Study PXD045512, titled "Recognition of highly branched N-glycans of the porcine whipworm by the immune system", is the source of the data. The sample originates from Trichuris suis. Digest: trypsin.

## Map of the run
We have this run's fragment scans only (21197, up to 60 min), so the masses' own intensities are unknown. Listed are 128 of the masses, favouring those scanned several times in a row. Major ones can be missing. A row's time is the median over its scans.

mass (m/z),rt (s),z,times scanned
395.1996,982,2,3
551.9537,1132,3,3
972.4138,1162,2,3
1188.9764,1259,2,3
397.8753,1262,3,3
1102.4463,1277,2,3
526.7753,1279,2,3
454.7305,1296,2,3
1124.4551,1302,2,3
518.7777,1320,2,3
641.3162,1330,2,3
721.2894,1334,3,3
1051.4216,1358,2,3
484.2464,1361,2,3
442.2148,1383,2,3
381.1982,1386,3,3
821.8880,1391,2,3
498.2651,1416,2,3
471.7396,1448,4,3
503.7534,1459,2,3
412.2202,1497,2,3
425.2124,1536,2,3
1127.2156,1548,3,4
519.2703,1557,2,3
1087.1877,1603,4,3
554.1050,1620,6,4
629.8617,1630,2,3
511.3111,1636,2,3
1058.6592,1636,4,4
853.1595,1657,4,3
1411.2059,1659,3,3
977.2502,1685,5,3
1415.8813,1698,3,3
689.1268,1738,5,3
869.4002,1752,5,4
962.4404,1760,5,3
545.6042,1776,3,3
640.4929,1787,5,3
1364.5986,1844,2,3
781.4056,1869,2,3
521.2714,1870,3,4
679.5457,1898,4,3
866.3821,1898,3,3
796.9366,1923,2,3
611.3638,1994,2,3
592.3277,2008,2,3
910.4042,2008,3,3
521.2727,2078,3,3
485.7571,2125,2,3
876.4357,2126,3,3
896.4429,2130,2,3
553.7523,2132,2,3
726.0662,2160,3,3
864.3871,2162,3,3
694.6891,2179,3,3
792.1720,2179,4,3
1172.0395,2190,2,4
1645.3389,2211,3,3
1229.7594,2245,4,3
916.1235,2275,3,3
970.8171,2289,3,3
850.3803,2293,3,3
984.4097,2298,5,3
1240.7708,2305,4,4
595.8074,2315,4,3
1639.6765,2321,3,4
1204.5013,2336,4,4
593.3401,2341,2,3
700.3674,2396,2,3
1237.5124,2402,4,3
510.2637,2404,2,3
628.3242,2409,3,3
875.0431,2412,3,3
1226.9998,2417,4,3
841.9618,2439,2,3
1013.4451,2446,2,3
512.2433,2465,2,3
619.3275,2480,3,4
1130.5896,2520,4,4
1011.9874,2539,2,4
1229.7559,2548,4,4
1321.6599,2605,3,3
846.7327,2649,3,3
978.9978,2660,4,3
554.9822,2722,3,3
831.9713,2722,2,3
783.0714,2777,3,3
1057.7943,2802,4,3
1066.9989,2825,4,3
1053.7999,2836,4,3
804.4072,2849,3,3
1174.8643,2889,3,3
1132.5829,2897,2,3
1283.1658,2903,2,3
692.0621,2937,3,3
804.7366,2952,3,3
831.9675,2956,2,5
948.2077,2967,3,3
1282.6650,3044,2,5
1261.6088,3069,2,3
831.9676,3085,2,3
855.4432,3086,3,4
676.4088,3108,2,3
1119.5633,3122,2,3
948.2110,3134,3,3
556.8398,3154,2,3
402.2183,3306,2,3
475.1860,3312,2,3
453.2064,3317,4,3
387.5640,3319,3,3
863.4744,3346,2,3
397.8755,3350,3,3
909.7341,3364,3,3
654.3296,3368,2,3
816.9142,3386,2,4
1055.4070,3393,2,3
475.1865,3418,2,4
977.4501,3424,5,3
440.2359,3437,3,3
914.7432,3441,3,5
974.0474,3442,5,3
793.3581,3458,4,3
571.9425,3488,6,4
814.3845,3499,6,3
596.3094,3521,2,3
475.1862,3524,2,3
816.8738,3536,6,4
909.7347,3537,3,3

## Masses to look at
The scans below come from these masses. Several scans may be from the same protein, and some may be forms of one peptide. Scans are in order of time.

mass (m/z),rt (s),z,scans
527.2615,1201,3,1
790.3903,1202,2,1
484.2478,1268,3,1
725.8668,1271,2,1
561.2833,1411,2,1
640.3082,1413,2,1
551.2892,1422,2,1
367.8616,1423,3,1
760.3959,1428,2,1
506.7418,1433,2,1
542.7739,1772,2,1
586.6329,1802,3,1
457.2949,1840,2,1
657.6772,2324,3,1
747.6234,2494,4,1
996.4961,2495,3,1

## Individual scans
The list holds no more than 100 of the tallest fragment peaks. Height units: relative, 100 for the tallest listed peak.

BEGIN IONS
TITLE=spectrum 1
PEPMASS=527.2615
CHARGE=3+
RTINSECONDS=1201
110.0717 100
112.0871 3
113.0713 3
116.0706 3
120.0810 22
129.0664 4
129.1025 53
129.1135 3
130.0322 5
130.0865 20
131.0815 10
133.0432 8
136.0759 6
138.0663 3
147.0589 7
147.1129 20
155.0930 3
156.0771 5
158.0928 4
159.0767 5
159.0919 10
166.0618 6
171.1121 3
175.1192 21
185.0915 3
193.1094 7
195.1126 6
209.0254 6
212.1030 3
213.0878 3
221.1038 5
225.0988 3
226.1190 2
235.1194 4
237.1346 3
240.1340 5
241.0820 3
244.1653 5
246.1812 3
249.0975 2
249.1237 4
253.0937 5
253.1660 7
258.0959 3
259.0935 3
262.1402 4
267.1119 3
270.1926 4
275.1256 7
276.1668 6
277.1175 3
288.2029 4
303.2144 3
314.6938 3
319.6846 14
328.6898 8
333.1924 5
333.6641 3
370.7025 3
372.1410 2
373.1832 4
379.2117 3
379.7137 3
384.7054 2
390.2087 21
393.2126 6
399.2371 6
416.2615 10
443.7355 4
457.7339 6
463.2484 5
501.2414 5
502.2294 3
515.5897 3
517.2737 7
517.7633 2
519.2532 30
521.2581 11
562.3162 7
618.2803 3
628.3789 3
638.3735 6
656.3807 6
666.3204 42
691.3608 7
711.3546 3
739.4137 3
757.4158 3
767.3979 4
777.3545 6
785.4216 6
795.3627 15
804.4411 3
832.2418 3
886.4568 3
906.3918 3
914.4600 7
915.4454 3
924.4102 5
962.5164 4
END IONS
First choice: IREKEEEFENTR 99%
Source protein: Myosin-3 (M513_03222, A0A085MX24)
Matched peaks:
y1+	175.1192
y2+	276.1668
y3+	390.2087
y4+	519.2532
y5+	666.3204
y5++	333.6641
y6+	795.3627
y7+	924.4102
b2+	270.1926
b3+	399.2371
b5+	656.3807
b5++	328.6898
b6+	785.4216
b6++	393.2126
b7+	914.4600
b7++	457.7339
y1-NH3+	158.0928
y3-NH3+	373.1832
y4-H2O+	501.2414
y4-NH3+	502.2294
y6-H2O+	777.3545
y7-H2O+	906.3918
b2-NH3+	253.1660
b5-H2O++	319.6846
b6-H2O+	767.3979
a5+	628.3789
p-H2O+++	521.2581
immonium R-NH3	112.0871
immonium F	120.0810
immonium R	129.1135

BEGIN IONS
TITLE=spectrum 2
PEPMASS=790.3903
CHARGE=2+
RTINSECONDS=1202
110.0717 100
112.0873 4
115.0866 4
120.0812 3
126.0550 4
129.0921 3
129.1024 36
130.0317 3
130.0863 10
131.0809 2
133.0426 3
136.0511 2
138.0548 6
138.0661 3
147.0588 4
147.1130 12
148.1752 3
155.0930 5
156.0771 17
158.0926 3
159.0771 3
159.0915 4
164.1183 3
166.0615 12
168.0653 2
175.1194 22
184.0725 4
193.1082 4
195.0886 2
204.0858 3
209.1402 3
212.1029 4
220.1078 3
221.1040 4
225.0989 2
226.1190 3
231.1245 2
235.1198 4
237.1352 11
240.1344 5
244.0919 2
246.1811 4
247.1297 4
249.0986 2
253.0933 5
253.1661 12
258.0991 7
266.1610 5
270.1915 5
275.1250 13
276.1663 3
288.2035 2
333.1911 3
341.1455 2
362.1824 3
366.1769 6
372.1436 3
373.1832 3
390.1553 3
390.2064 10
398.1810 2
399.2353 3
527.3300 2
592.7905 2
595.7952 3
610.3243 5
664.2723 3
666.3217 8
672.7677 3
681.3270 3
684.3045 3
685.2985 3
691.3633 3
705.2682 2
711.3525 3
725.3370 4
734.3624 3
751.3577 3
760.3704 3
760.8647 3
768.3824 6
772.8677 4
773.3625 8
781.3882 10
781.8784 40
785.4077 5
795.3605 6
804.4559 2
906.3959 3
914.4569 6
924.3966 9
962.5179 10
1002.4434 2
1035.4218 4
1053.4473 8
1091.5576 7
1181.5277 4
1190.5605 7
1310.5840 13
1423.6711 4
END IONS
The same neutral mass as scan 1, at another charge and at about the same time. Recurring here: that scan's b6+, b7+, y1+, y2+, y3+, y5+, y6+ and y7+.
First choice: IREKEEEFENTR 99%
Source protein: Myosin-3 (M513_03222, A0A085MX24)
Matched peaks:
y1+	175.1194
y2+	276.1663
y3+	390.2064
y5+	666.3217
y6+	795.3605
y6++	398.1810
y7+	924.3966
y8+	1053.4473
y9+	1181.5277
y10+	1310.5840
b2+	270.1915
b3+	399.2353
b4+	527.3300
b6+	785.4077
b7+	914.4569
b9+	1190.5605
b9++	595.7952
y1-NH3+	158.0926
y3-NH3+	373.1832
y7-H2O+	906.3959
y8-H2O+	1035.4218
y11-NH3++	725.3370
b2-NH3+	253.1661
b6-NH3+	768.3824
p-H2O++	781.3882
p-NH3++	781.8784
immonium R-NH3	112.0873
immonium F	120.0812

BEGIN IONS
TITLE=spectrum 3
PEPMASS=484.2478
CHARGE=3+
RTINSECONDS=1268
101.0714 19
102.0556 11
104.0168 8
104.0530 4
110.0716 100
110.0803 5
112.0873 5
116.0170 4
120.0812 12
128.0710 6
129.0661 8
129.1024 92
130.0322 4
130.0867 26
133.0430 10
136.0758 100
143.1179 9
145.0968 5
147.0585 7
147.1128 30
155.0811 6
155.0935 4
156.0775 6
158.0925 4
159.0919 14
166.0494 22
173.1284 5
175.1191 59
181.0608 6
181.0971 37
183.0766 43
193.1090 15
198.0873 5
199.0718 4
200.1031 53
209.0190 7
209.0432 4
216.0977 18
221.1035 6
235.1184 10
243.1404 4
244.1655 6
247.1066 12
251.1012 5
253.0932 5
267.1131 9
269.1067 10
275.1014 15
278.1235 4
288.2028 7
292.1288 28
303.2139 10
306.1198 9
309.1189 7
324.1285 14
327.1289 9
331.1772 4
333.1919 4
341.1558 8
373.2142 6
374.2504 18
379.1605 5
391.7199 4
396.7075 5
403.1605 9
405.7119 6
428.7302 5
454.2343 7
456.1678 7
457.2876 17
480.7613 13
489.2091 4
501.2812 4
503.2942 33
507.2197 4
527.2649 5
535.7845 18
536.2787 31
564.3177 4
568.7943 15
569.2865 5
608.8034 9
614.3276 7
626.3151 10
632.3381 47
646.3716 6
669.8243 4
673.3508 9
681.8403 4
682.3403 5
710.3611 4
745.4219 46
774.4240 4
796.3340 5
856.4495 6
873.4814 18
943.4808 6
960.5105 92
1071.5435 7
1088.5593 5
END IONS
First choice: AQYQSQLEEAKR 99%
Source protein: Myosin-3 (M513_03222, A0A085MX24)
Matched peaks:
y1+	175.1191
y2+	303.2139
y3+	374.2504
y4+	503.2942
y5+	632.3381
y6+	745.4219
y6++	373.2142
y7+	873.4814
y8+	960.5105
y8++	480.7613
y9+	1088.5593
y10++	626.3151
b2+	200.1031
y1-NH3+	158.0925
y5-H2O+	614.3276
y7-NH3+	856.4495
y7-NH3++	428.7302
y8-NH3+	943.4808
y9-NH3+	1071.5435
y9-H2O++	535.7845
y9-NH3++	536.2787
y11-NH3++	681.8403
b2-NH3+	183.0766
int. QS-H2O	198.0873
int. QS	216.0977
int. QY	292.1288
int. YQS	379.1605
int. QYQS	507.2197
immonium Q	101.0714
immonium E	102.0556
immonium R-NH3	112.0873
immonium Y	136.0758
y11-NH3++ isotope	682.3403

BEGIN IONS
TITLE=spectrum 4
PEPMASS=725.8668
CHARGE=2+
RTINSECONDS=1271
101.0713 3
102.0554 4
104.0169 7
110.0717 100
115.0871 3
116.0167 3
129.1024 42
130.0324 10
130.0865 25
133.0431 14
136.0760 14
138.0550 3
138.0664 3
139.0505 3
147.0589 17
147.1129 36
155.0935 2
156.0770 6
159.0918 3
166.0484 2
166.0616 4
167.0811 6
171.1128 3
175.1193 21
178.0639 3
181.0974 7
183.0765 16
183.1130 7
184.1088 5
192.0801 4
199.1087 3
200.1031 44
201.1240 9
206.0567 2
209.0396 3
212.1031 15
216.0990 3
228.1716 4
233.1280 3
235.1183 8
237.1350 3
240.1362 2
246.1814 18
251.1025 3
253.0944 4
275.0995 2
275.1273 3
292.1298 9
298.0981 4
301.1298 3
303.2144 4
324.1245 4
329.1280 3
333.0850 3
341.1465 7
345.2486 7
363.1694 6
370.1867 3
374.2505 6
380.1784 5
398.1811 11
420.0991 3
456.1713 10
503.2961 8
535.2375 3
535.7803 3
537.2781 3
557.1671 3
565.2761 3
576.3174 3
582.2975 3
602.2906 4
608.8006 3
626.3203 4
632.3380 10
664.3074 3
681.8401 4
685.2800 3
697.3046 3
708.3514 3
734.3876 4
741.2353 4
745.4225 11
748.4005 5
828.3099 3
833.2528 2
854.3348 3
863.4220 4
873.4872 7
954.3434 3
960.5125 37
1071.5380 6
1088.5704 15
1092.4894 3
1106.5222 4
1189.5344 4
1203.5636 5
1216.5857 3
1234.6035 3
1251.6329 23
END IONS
The same neutral mass as scan 3, at another charge and at about the same time. The peaks in common include that scan's y3+, y4+, y5+, y6+, y7+, y8+, y9+ and y10++.
First choice: AQYQSQLEEAKR 99%
Source protein: Myosin-3 (M513_03222, A0A085MX24)
Matched peaks:
y1+	175.1193
y2+	303.2144
y3+	374.2505
y4+	503.2961
y5+	632.3380
y6+	745.4225
y7+	873.4872
y8+	960.5125
y9+	1088.5704
y10+	1251.6329
y10++	626.3203
b2+	200.1031
b3+	363.1694
y9-NH3+	1071.5380
y9-H2O++	535.7803
y10-NH3+	1234.6035
y11-NH3++	681.8401
b2-NH3+	183.0765
immonium Q	101.0713
immonium E	102.0554
immonium Y	136.0760

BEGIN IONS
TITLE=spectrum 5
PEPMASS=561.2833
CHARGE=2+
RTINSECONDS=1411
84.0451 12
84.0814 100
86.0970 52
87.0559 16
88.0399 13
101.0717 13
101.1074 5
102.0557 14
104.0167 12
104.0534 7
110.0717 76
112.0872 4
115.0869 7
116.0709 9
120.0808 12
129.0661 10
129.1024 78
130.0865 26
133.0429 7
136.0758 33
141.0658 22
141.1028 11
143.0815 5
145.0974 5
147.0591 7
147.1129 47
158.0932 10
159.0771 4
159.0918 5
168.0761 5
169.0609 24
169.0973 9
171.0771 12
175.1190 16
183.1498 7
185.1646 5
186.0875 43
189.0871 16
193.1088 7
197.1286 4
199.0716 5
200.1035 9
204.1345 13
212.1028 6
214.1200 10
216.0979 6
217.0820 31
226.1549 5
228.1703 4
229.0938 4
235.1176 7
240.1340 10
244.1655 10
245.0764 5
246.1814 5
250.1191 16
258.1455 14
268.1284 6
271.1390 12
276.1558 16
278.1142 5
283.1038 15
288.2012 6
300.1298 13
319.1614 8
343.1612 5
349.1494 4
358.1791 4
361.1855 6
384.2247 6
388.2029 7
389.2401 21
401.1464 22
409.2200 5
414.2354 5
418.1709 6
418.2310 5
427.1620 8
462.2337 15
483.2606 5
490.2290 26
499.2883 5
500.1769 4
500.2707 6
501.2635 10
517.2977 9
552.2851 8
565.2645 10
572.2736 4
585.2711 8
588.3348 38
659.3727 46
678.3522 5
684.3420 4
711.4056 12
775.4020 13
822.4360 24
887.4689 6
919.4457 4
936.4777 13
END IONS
First choice: ANNYAAQLEK 99%
Source protein: Myosin-3 (M513_03222, A0A085MX24)
Matched peaks:
y1+	147.1129
y2+	276.1558
y3+	389.2401
y4+	517.2977
y5+	588.3348
y6+	659.3727
y7+	822.4360
y8+	936.4777
b2+	186.0875
b3+	300.1298
y1-H2O+	129.1024
y1-NH3+	130.0865
y2-H2O+	258.1455
y4-H2O+	499.2883
y4-NH3+	500.2707
y8-NH3+	919.4457
b2-H2O+	168.0761
b2-NH3+	169.0609
b3-NH3+	283.1038
a2+	158.0932
int. AAQ	271.1390
int. NYA	349.1494
int. AAQL	384.2247
immonium E-H2O	84.0451
immonium K-NH3	84.0814
immonium L/I	86.0970
immonium N	87.0559
immonium Q	101.0717
immonium K	101.1074
immonium E	102.0557
immonium Y	136.0758

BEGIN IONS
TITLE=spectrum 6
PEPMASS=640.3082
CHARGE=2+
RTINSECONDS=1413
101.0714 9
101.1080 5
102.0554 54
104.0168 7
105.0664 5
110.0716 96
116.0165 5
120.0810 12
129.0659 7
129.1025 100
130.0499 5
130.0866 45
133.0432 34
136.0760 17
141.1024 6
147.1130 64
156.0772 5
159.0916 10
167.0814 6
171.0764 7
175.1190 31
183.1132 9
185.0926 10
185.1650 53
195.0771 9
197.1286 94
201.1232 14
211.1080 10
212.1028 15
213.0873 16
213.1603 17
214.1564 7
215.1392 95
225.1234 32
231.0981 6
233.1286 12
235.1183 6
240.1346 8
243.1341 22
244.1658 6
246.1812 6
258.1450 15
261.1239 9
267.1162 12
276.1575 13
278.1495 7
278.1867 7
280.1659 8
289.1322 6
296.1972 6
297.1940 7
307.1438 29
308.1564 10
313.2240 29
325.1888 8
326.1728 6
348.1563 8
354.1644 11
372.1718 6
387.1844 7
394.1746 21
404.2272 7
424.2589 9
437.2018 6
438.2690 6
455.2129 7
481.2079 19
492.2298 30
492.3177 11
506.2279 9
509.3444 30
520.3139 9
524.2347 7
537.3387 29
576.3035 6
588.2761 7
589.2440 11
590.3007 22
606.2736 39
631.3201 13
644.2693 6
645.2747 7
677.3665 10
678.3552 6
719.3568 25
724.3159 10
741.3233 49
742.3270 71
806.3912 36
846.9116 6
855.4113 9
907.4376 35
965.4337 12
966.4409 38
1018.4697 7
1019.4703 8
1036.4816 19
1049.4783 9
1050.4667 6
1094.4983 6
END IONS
First choice: ELETSLNSEEK picked at isotope +1 99%
Source protein: Myosin-3 (M513_03222, A0A085MX24)
Matched peaks:
y1+	147.1130
y2+	276.1575
y4+	492.2298
y5+	606.2736
y6+	719.3568
y7+	806.3912
y8+	907.4376
y9+	1036.4816
b2+	243.1341
y1-H2O+	129.1025
y1-NH3+	130.0866
y2-H2O+	258.1450
y3-H2O+	387.1844
y5-NH3+	589.2440
y9-H2O+	1018.4697
b2-H2O+	225.1234
b3-H2O+	354.1644
b4-H2O+	455.2129
a1+	102.0554
a2+	215.1392
immonium K	101.1080
y9-H2O+ isotope	1019.4703

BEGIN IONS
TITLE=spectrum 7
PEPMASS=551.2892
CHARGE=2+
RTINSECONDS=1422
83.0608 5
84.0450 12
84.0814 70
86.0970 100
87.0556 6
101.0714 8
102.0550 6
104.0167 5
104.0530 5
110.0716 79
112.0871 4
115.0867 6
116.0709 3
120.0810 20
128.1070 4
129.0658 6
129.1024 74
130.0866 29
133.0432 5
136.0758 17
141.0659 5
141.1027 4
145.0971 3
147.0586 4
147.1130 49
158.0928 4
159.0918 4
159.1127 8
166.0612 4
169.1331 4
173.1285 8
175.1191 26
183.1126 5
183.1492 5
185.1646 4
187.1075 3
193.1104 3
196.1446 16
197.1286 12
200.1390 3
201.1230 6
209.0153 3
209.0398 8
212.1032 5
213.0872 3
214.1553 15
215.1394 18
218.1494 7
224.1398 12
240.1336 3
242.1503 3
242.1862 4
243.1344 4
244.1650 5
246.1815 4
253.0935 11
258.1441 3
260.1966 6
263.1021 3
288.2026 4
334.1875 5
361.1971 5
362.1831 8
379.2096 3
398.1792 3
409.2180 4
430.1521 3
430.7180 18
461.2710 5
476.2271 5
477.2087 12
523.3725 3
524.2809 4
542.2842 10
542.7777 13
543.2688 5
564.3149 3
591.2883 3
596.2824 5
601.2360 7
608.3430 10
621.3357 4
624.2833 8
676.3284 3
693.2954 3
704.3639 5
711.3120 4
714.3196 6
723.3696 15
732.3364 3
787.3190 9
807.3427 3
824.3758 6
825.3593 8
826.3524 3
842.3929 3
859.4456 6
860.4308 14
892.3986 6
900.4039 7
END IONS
First choice: QLHDFSNLK 99%
Source protein: Myosin-3 (M513_03222, A0A085MX24)
Matched peaks:
y1+	147.1130
y2+	260.1966
y4+	461.2710
y5+	608.3430
y6+	723.3696
y6++	362.1831
y7+	860.4308
y7++	430.7180
b2+	242.1503
b3+	379.2096
b7+	842.3929
y1-H2O+	129.1024
y1-NH3+	130.0866
y2-H2O+	242.1862
b2-H2O+	224.1398
b3-H2O+	361.1971
b4-H2O+	476.2271
b4-NH3+	477.2087
b5-NH3+	624.2833
b6-NH3+	711.3120
b7-H2O+	824.3758
b7-NH3+	825.3593
a1+	101.0714
a2+	214.1553
p-H2O++	542.2842
p-NH3++	542.7777
int. HD	253.0935
int. DF	263.1021
immonium Q-NH3	84.0450
immonium K-NH3	84.0814
immonium L/I	86.0970
immonium N	87.0556
immonium H	110.0716
immonium F	120.0810

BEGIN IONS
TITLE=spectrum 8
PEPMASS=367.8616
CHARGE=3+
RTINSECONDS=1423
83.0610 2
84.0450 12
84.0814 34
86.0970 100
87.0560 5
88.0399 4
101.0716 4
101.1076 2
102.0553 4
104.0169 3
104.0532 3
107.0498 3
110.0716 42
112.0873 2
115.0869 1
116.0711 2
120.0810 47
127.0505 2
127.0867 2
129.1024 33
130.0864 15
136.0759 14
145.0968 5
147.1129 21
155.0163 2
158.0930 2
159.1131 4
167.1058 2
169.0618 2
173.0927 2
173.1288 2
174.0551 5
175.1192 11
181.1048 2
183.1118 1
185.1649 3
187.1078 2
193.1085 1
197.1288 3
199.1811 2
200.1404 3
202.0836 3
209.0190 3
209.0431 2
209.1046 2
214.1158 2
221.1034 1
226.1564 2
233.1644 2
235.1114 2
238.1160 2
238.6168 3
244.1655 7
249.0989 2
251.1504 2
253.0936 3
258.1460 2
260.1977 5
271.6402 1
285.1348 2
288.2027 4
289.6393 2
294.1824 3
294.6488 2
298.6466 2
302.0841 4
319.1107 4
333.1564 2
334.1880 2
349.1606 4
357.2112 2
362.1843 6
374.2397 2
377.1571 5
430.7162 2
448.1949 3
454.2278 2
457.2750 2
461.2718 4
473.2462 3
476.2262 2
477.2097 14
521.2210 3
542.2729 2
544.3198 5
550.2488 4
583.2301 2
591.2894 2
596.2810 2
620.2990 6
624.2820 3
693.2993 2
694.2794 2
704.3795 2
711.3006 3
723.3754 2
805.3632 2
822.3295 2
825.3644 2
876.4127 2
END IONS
The same neutral mass as scan 7, in a different charge state and at about the same time. Shared peaks include that scan's y1+, y2+, y4+, y6++ and y7++.
First choice: QLHDFSNLK 99%
Source protein: Myosin-3 (M513_03222, A0A085MX24)
Matched peaks:
y1+	147.1129
y2+	260.1977
y3+	374.2397
y4+	461.2718
y6++	362.1843
y7++	430.7162
y1-H2O+	129.1024
y1-NH3+	130.0864
y3-NH3+	357.2112
b3-H2O++	181.1048
b4-H2O+	476.2262
b4-NH3+	477.2097
b4-H2O++	238.6168
b5-NH3+	624.2820
a1+	101.0716
int. SN	202.0836
int. LH	251.1504
int. HD	253.0936
immonium Q-NH3	84.0450
immonium K-NH3	84.0814
immonium L/I	86.0970
immonium N	87.0560
immonium D	88.0399
immonium K	101.1076
immonium H	110.0716
immonium F	120.0810

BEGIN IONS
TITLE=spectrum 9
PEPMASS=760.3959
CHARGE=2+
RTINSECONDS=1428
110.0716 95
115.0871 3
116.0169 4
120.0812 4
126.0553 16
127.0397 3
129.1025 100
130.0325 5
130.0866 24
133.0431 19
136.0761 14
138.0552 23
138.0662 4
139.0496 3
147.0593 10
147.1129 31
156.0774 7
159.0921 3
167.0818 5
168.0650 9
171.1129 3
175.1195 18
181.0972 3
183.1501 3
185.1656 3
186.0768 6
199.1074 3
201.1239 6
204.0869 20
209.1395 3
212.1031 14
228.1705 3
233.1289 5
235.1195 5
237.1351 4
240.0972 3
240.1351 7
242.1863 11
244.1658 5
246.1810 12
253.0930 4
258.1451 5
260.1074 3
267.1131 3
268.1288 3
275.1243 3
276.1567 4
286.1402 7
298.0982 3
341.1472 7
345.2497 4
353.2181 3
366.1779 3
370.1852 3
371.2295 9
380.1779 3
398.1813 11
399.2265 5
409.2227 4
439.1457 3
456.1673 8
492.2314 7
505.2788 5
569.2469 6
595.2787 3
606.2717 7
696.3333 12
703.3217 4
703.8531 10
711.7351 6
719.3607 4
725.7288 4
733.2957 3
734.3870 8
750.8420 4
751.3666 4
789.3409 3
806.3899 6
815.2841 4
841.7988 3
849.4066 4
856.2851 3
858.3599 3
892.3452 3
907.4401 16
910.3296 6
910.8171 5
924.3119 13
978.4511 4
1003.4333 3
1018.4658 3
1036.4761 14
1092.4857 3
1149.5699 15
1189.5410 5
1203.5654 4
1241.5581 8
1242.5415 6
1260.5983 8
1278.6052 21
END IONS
First choice: IKELETSLNSEEK 99%
Source protein: Myosin-3 (M513_03222, A0A085MX24)
Matched peaks:
y1+	147.1129
y2+	276.1567
y4+	492.2314
y5+	606.2717
y6+	719.3607
y7+	806.3899
y8+	907.4401
y9+	1036.4761
y10+	1149.5699
y11+	1278.6052
y12++	703.8531
b2+	242.1863
b3+	371.2295
y1-H2O+	129.1025
y1-NH3+	130.0866
y2-H2O+	258.1451
y9-H2O+	1018.4658
y11-H2O+	1260.5983
b3-H2O+	353.2181

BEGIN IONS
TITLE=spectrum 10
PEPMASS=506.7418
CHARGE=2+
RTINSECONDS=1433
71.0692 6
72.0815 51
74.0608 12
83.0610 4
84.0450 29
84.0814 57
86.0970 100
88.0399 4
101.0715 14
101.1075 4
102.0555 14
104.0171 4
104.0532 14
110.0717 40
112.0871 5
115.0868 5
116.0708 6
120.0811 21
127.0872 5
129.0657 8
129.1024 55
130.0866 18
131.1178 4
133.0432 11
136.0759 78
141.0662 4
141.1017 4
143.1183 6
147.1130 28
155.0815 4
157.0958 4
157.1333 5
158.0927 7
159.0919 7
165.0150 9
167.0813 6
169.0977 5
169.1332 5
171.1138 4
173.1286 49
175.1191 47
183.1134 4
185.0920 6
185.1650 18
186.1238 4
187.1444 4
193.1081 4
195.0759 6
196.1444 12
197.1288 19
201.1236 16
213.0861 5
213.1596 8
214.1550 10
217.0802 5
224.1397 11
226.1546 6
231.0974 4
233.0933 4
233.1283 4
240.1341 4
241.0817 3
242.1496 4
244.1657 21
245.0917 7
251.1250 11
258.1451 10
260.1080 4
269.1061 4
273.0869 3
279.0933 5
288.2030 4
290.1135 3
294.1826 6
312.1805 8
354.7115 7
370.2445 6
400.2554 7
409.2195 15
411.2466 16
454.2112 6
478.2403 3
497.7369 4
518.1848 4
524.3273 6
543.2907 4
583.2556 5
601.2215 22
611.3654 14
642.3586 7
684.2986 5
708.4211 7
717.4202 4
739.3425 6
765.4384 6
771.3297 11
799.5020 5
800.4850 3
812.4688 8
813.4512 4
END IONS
First choice: QLSTEC[Carbamidomethyl]FK 99%
Source protein: Myosin-3 (M513_03222, A0A085MX24)
Matched peaks:
y1+	147.1130
y2+	294.1826
y3+	454.2112
y4+	583.2556
y5+	684.2986
y6+	771.3297
b2+	242.1496
y1-H2O+	129.1024
y1-NH3+	130.0866
b2-H2O+	224.1397
a1+	101.0715
a2+	214.1550
p-H2O++	497.7369
immonium T	74.0608
immonium E-H2O	84.0450
immonium K-NH3	84.0814
immonium L/I	86.0970
immonium K	101.1075
immonium E	102.0555
immonium F	120.0811
immonium C(cam)	133.0432

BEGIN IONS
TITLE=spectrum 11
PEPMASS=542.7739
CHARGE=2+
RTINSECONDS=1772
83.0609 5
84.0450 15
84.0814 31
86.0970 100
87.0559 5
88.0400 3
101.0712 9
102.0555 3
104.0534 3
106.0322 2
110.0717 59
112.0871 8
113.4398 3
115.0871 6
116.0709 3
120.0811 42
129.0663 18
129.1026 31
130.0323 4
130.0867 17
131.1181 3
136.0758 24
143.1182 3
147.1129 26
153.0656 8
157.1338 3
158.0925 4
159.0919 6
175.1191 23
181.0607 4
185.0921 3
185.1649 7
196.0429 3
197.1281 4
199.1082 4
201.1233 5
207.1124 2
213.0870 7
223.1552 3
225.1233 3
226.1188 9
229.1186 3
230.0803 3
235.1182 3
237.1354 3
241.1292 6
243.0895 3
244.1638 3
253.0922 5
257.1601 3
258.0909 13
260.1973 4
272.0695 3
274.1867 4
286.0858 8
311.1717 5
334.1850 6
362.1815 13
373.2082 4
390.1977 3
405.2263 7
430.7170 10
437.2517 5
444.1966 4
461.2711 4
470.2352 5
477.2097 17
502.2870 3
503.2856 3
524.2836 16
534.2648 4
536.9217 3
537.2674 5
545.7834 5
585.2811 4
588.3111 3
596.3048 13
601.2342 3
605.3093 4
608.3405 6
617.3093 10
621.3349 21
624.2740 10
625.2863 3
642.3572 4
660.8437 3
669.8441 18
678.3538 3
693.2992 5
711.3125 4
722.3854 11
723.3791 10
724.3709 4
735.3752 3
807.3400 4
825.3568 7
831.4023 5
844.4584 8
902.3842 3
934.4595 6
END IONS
Compared with scan 8, this peptide measures about 17.03 Da lighter. Recurring here: that scan's y1+, y2+, y4+ and y7++.
First choice: [Gln->pyro-Glu]-QLHDFSNLK 99%
Source protein: Myosin-3 (M513_03222, A0A085MX24)
Matched peaks:
y1+	147.1129
y2+	260.1973
y4+	461.2711
y5+	608.3405
y7++	430.7170
b2+	225.1233
b3+	362.1815
b4+	477.2097
b5+	624.2740
b6+	711.3125
b7+	825.3568
y1-H2O+	129.1026
y1-NH3+	130.0867
b2-H2O+	207.1124
b6-H2O+	693.2992
b7-H2O+	807.3400
a1+	84.0450
a2+	197.1281
a3+	334.1850
p-NH3++	534.2648
int. HD	253.0922
immonium K-NH3	84.0814
immonium L/I	86.0970
immonium N	87.0559
immonium D	88.0400
immonium Q	101.0712
immonium H	110.0717
immonium F	120.0811

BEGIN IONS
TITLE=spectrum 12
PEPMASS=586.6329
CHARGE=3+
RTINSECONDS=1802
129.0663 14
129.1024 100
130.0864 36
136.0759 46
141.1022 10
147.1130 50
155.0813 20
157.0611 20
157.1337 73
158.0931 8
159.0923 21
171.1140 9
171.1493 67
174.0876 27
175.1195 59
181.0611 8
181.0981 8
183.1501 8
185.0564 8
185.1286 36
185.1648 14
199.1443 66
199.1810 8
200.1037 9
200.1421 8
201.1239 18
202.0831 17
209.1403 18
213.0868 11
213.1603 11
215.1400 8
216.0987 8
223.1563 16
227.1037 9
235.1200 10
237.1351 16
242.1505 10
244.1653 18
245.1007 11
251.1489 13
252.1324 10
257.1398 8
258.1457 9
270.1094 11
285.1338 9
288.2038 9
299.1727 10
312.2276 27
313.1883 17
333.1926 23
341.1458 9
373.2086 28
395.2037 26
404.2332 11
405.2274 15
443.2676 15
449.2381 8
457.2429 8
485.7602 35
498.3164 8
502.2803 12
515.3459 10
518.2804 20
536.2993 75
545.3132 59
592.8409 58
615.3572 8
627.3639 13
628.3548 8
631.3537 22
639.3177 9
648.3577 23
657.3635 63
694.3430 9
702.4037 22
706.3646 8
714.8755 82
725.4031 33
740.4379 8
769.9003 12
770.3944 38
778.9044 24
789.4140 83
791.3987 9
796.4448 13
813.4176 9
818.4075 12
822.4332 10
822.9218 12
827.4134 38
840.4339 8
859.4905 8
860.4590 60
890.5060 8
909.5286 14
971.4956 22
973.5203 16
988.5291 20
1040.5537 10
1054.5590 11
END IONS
First choice: NSQDELGEQIEALRR 99%
Source protein: Myosin-3 (M513_03222, A0A085MX24)
Matched peaks:
y1+	175.1195
y4+	515.3459
y7++	443.2676
y9++	536.2993
y10++	592.8409
y11++	657.3635
y12++	714.8755
y13++	778.9044
y14++	822.4332
b2+	202.0831
y1-NH3+	158.0931
y4-NH3+	498.3164
y5-NH3+	627.3639
y6-NH3+	740.4379
y9-NH3+	1054.5590
y11-H2O++	648.3577
y12-NH3++	706.3646
y13-H2O++	769.9003
y13-NH3++	770.3944
y14-H2O++	813.4176
b2-NH3+	185.0564
a2+	174.0876

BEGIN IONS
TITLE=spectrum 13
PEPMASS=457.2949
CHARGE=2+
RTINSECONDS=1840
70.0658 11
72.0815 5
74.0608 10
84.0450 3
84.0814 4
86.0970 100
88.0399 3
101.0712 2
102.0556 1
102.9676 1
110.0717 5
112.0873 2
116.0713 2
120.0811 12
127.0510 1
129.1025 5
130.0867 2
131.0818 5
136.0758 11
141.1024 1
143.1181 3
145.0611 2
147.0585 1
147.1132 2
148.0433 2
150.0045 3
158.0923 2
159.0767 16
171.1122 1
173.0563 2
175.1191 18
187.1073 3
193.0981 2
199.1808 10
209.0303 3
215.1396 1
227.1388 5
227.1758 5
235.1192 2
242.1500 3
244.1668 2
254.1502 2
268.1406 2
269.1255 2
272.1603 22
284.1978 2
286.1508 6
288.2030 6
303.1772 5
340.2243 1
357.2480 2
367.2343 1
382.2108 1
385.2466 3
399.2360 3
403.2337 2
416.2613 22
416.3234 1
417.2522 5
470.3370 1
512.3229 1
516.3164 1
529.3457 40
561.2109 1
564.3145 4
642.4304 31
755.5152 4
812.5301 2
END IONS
First choice: TGLLIIQR 99%
Source protein: Myosin-3 (M513_03222, A0A085MX24)
Matched peaks:
y1+	175.1191
y2+	303.1772
y3+	416.2613
y4+	529.3457
y5+	642.4304
y6+	755.5152
y7+	812.5301
b2+	159.0767
b3+	272.1603
b4+	385.2466
y1-NH3+	158.0923
y2-NH3+	286.1508
y3-NH3+	399.2360
y4-NH3+	512.3229
b3-H2O+	254.1502
b4-H2O+	367.2343
a1+	74.0608
a2+	131.0818
a3+	244.1668
a4+	357.2480
int. GL-CO	143.1181
int. GL	171.1122
int. LL-CO	199.1808
int. LL	227.1758
int. IQ	242.1500
int. GLL	284.1978
immonium Q-NH3	84.0450
immonium L/I	86.0970
immonium Q	101.0712
immonium R-NH3	112.0873

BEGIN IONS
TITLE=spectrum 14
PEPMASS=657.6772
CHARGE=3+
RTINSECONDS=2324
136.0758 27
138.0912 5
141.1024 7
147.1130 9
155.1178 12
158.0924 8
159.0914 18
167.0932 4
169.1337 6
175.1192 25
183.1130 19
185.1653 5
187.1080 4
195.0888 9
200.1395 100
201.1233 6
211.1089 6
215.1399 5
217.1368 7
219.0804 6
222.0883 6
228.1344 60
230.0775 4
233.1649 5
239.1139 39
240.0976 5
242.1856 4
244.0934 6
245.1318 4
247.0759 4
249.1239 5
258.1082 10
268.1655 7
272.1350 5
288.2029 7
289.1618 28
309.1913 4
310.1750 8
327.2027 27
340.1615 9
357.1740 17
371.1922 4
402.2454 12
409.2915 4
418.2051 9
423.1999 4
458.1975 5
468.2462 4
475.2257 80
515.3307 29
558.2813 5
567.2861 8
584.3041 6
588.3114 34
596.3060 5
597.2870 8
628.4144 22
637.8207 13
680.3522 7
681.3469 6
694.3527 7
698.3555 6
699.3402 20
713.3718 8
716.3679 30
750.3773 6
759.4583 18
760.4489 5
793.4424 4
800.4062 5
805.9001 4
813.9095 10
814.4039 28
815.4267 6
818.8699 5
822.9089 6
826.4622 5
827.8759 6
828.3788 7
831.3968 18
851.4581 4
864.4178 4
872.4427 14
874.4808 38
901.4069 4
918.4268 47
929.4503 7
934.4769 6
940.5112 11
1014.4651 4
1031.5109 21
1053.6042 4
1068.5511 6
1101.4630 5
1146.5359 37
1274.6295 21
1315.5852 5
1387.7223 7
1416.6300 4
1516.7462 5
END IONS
First choice: NLVQEIKDISDQLGEGGR 99%
Source protein: Myosin-3 (M513_03222, A0A085MX24)
Matched peaks:
y1+	175.1192
y3+	289.1618
y4+	418.2051
y5+	475.2257
y6+	588.3114
y7+	716.3679
y8+	831.3968
y9+	918.4268
y10+	1031.5109
y11+	1146.5359
y12+	1274.6295
y12++	637.8207
y13+	1387.7223
y14+	1516.7462
y15++	822.9089
y16++	872.4427
b2+	228.1344
b3+	327.2027
b5+	584.3041
b8+	940.5112
b9+	1053.6042
y1-NH3+	158.0924
y3-NH3+	272.1350
y5-NH3+	458.1975
y7-H2O+	698.3555
y7-NH3+	699.3402
y9-NH3+	901.4069
y14-NH3++	750.3773
y15-H2O++	813.9095
y15-NH3++	814.4039
b2-NH3+	211.1089
b3-H2O+	309.1913
b3-NH3+	310.1750
a2+	200.1395
int. IS-H2O	183.1130
int. IS	201.1233
int. QE-H2O	240.0976
int. IK	242.1856
int. DQ	244.0934
int. QE	258.1082
int. VQE	357.1740
int. QEI	371.1922

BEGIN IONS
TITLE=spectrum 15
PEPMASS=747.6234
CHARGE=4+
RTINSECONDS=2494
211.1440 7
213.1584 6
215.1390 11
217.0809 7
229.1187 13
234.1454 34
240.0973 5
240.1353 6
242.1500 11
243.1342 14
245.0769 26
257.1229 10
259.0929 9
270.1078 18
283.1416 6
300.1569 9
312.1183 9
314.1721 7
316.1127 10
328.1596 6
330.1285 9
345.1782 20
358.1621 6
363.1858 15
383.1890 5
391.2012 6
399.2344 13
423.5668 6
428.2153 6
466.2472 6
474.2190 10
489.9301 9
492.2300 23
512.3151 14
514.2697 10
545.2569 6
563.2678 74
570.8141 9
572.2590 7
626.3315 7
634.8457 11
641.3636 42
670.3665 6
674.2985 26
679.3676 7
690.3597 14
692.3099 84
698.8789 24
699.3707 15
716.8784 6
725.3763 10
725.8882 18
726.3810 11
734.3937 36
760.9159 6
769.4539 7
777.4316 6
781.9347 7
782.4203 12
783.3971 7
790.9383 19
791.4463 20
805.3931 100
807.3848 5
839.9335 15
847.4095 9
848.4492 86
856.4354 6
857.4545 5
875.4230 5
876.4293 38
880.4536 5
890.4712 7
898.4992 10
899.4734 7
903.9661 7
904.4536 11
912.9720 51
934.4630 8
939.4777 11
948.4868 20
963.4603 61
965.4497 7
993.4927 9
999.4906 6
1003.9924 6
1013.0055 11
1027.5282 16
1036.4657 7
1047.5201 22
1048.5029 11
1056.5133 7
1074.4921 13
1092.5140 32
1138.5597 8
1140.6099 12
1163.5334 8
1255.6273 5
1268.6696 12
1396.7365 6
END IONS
First choice: RLELEKEELQQALDEAESALEAEESK 99%
Source protein: Myosin-3 (M513_03222, A0A085MX24)
Matched peaks:
y2+	234.1454
y3+	363.1858
y4+	492.2300
y5+	563.2678
y6+	692.3099
y7+	805.3931
y8+	876.4293
y9+	963.4603
y10+	1092.5140
y11+	1163.5334
b3+	399.2344
b4+	512.3151
b5+	641.3636
b6+	769.4539
b7+	898.4992
b8+	1027.5282
b8++	514.2697
b9+	1140.6099
b9++	570.8141
b10+	1268.6696
b10++	634.8457
b10+++	423.5668
b11+	1396.7365
b11++	698.8789
b11+++	466.2472
b12++	734.3937
b12+++	489.9301
b13++	790.9383
b14++	848.4492
b15++	912.9720
b16++	948.4868
b17++	1013.0055
b18++	1056.5133
y3-H2O+	345.1782
y4-H2O+	474.2190
y5-H2O+	545.2569
y6-H2O+	674.2985
y10-H2O+	1074.4921
b10-NH3++	626.3315
b11-NH3++	690.3597
b12-H2O++	725.3763
b12-NH3++	725.8882
b13-H2O++	781.9347
b13-NH3++	782.4203
b14-NH3++	839.9335
b15-H2O++	903.9661
b15-NH3++	904.4536
b16-H2O++	939.4777
b17-H2O++	1003.9924
b18-H2O++	1047.5201
int. LE-CO	215.1390
int. ES	217.0809
int. LD	229.1187
int. LQ	242.1500
int. LE	243.1342
int. DE	245.0769
int. QQ	257.1229
int. EE	259.0929
int. ALD	300.1569
int. EAE-H2O	312.1183
int. ALE	314.1721
int. DEA	316.1127
int. QQA	328.1596
int. EAE	330.1285
int. LDE	358.1621
int. QALD	428.2153
b13++ isotope	791.4463

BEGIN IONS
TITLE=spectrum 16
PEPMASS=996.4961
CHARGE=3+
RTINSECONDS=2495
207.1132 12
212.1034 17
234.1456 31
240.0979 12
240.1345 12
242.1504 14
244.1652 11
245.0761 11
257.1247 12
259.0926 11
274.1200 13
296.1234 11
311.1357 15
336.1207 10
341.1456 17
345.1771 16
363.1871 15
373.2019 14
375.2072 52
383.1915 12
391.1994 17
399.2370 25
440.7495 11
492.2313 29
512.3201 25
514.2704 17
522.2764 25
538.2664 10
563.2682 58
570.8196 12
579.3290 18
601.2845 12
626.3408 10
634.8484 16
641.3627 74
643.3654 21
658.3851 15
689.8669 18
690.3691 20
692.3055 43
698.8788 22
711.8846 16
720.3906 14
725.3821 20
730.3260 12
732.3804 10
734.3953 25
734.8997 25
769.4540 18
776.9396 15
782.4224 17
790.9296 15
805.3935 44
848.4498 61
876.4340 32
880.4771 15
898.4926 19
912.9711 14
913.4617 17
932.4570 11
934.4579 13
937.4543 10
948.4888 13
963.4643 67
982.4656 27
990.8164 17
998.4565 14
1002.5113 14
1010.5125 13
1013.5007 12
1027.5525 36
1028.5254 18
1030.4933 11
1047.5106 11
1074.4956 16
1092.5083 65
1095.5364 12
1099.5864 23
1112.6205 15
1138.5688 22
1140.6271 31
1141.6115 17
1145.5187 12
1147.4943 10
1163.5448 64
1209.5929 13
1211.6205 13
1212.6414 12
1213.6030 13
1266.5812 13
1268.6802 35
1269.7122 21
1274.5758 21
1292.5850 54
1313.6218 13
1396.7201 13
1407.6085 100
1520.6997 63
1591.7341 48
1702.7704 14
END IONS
The same neutral mass as scan 15, in a different charge state and at about the same time. The peaks in common include scan 15's y4+, y5+, y6+, y7+, y8+, y9+, y10+ and y11+.
First choice: RLELEKEELQQALDEAESALEAEESK 99%
Source protein: Myosin-3 (M513_03222, A0A085MX24)
Matched peaks:
y2+	234.1456
y3+	363.1871
y4+	492.2313
y5+	563.2682
y6+	692.3055
y7+	805.3935
y8+	876.4340
y9+	963.4643
y10+	1092.5083
y11+	1163.5448
y12+	1292.5850
y13+	1407.6085
y14+	1520.6997
y15+	1591.7341
b3+	399.2370
b4+	512.3201
b5+	641.3627
b6+	769.4540
b7+	898.4926
b8+	1027.5525
b8++	514.2704
b9+	1140.6271
b9++	570.8196
b10+	1268.6802
b10++	634.8484
b11++	698.8788
b12++	734.3953
b13++	790.9296
b14++	848.4498
b15++	912.9711
b16++	948.4888
y3-H2O+	345.1771
y10-H2O+	1074.4956
y12-H2O+	1274.5758
y16-NH3+	1702.7704
b7-H2O++	440.7495
b8-NH3+	1010.5125
b10-NH3++	626.3408
b11-H2O++	689.8669
b11-NH3++	690.3691
b12-H2O++	725.3821
b13-NH3++	782.4224
b18-H2O++	1047.5106
p-NH3+++	990.8164
int. LQ	242.1504
int. DE	245.0761
int. QQ	257.1247
int. EE	259.0926
b12++ isotope	734.8997

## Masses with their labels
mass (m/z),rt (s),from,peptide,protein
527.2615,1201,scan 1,IREKEEEFENTR,Myosin-3 (A0A085MX24)
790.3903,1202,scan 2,IREKEEEFENTR,Myosin-3 (A0A085MX24)
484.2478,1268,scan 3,AQYQSQLEEAKR,Myosin-3 (A0A085MX24)
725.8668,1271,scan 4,AQYQSQLEEAKR,Myosin-3 (A0A085MX24)
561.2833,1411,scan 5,ANNYAAQLEK,Myosin-3 (A0A085MX24)
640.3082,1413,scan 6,ELETSLNSEEK picked at isotope +1,Myosin-3 (A0A085MX24)
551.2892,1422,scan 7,QLHDFSNLK,Myosin-3 (A0A085MX24)
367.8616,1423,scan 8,QLHDFSNLK,Myosin-3 (A0A085MX24)
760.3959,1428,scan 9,IKELETSLNSEEK,Myosin-3 (A0A085MX24)
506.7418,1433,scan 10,QLSTEC[Carbamidomethyl]FK,Myosin-3 (A0A085MX24)
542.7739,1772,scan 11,[Gln->pyro-Glu]-QLHDFSNLK,Myosin-3 (A0A085MX24)
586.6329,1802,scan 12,NSQDELGEQIEALRR,Myosin-3 (A0A085MX24)
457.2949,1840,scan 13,TGLLIIQR,Myosin-3 (A0A085MX24)
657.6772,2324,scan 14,NLVQEIKDISDQLGEGGR,Myosin-3 (A0A085MX24)
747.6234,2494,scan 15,RLELEKEELQQALDEAESALEAEESK,Myosin-3 (A0A085MX24)
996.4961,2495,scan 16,RLELEKEELQQALDEAESALEAEESK,Myosin-3 (A0A085MX24)

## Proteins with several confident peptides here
- Scans 1, 2, 3, 4, 5, 6, 7, 8, 9, 10, 11, 12, 13, 14, 15 and 16: 11 peptides of Myosin-3 (M513_03222, A0A085MX24). These scans cover residues 824-831, 871-883, 1284-1292, 1321-1332, 1450-1459, 1491-1498, 1501-1515, 1519-1536, 1547-1572 and 1591-1602 of its 1975 residues.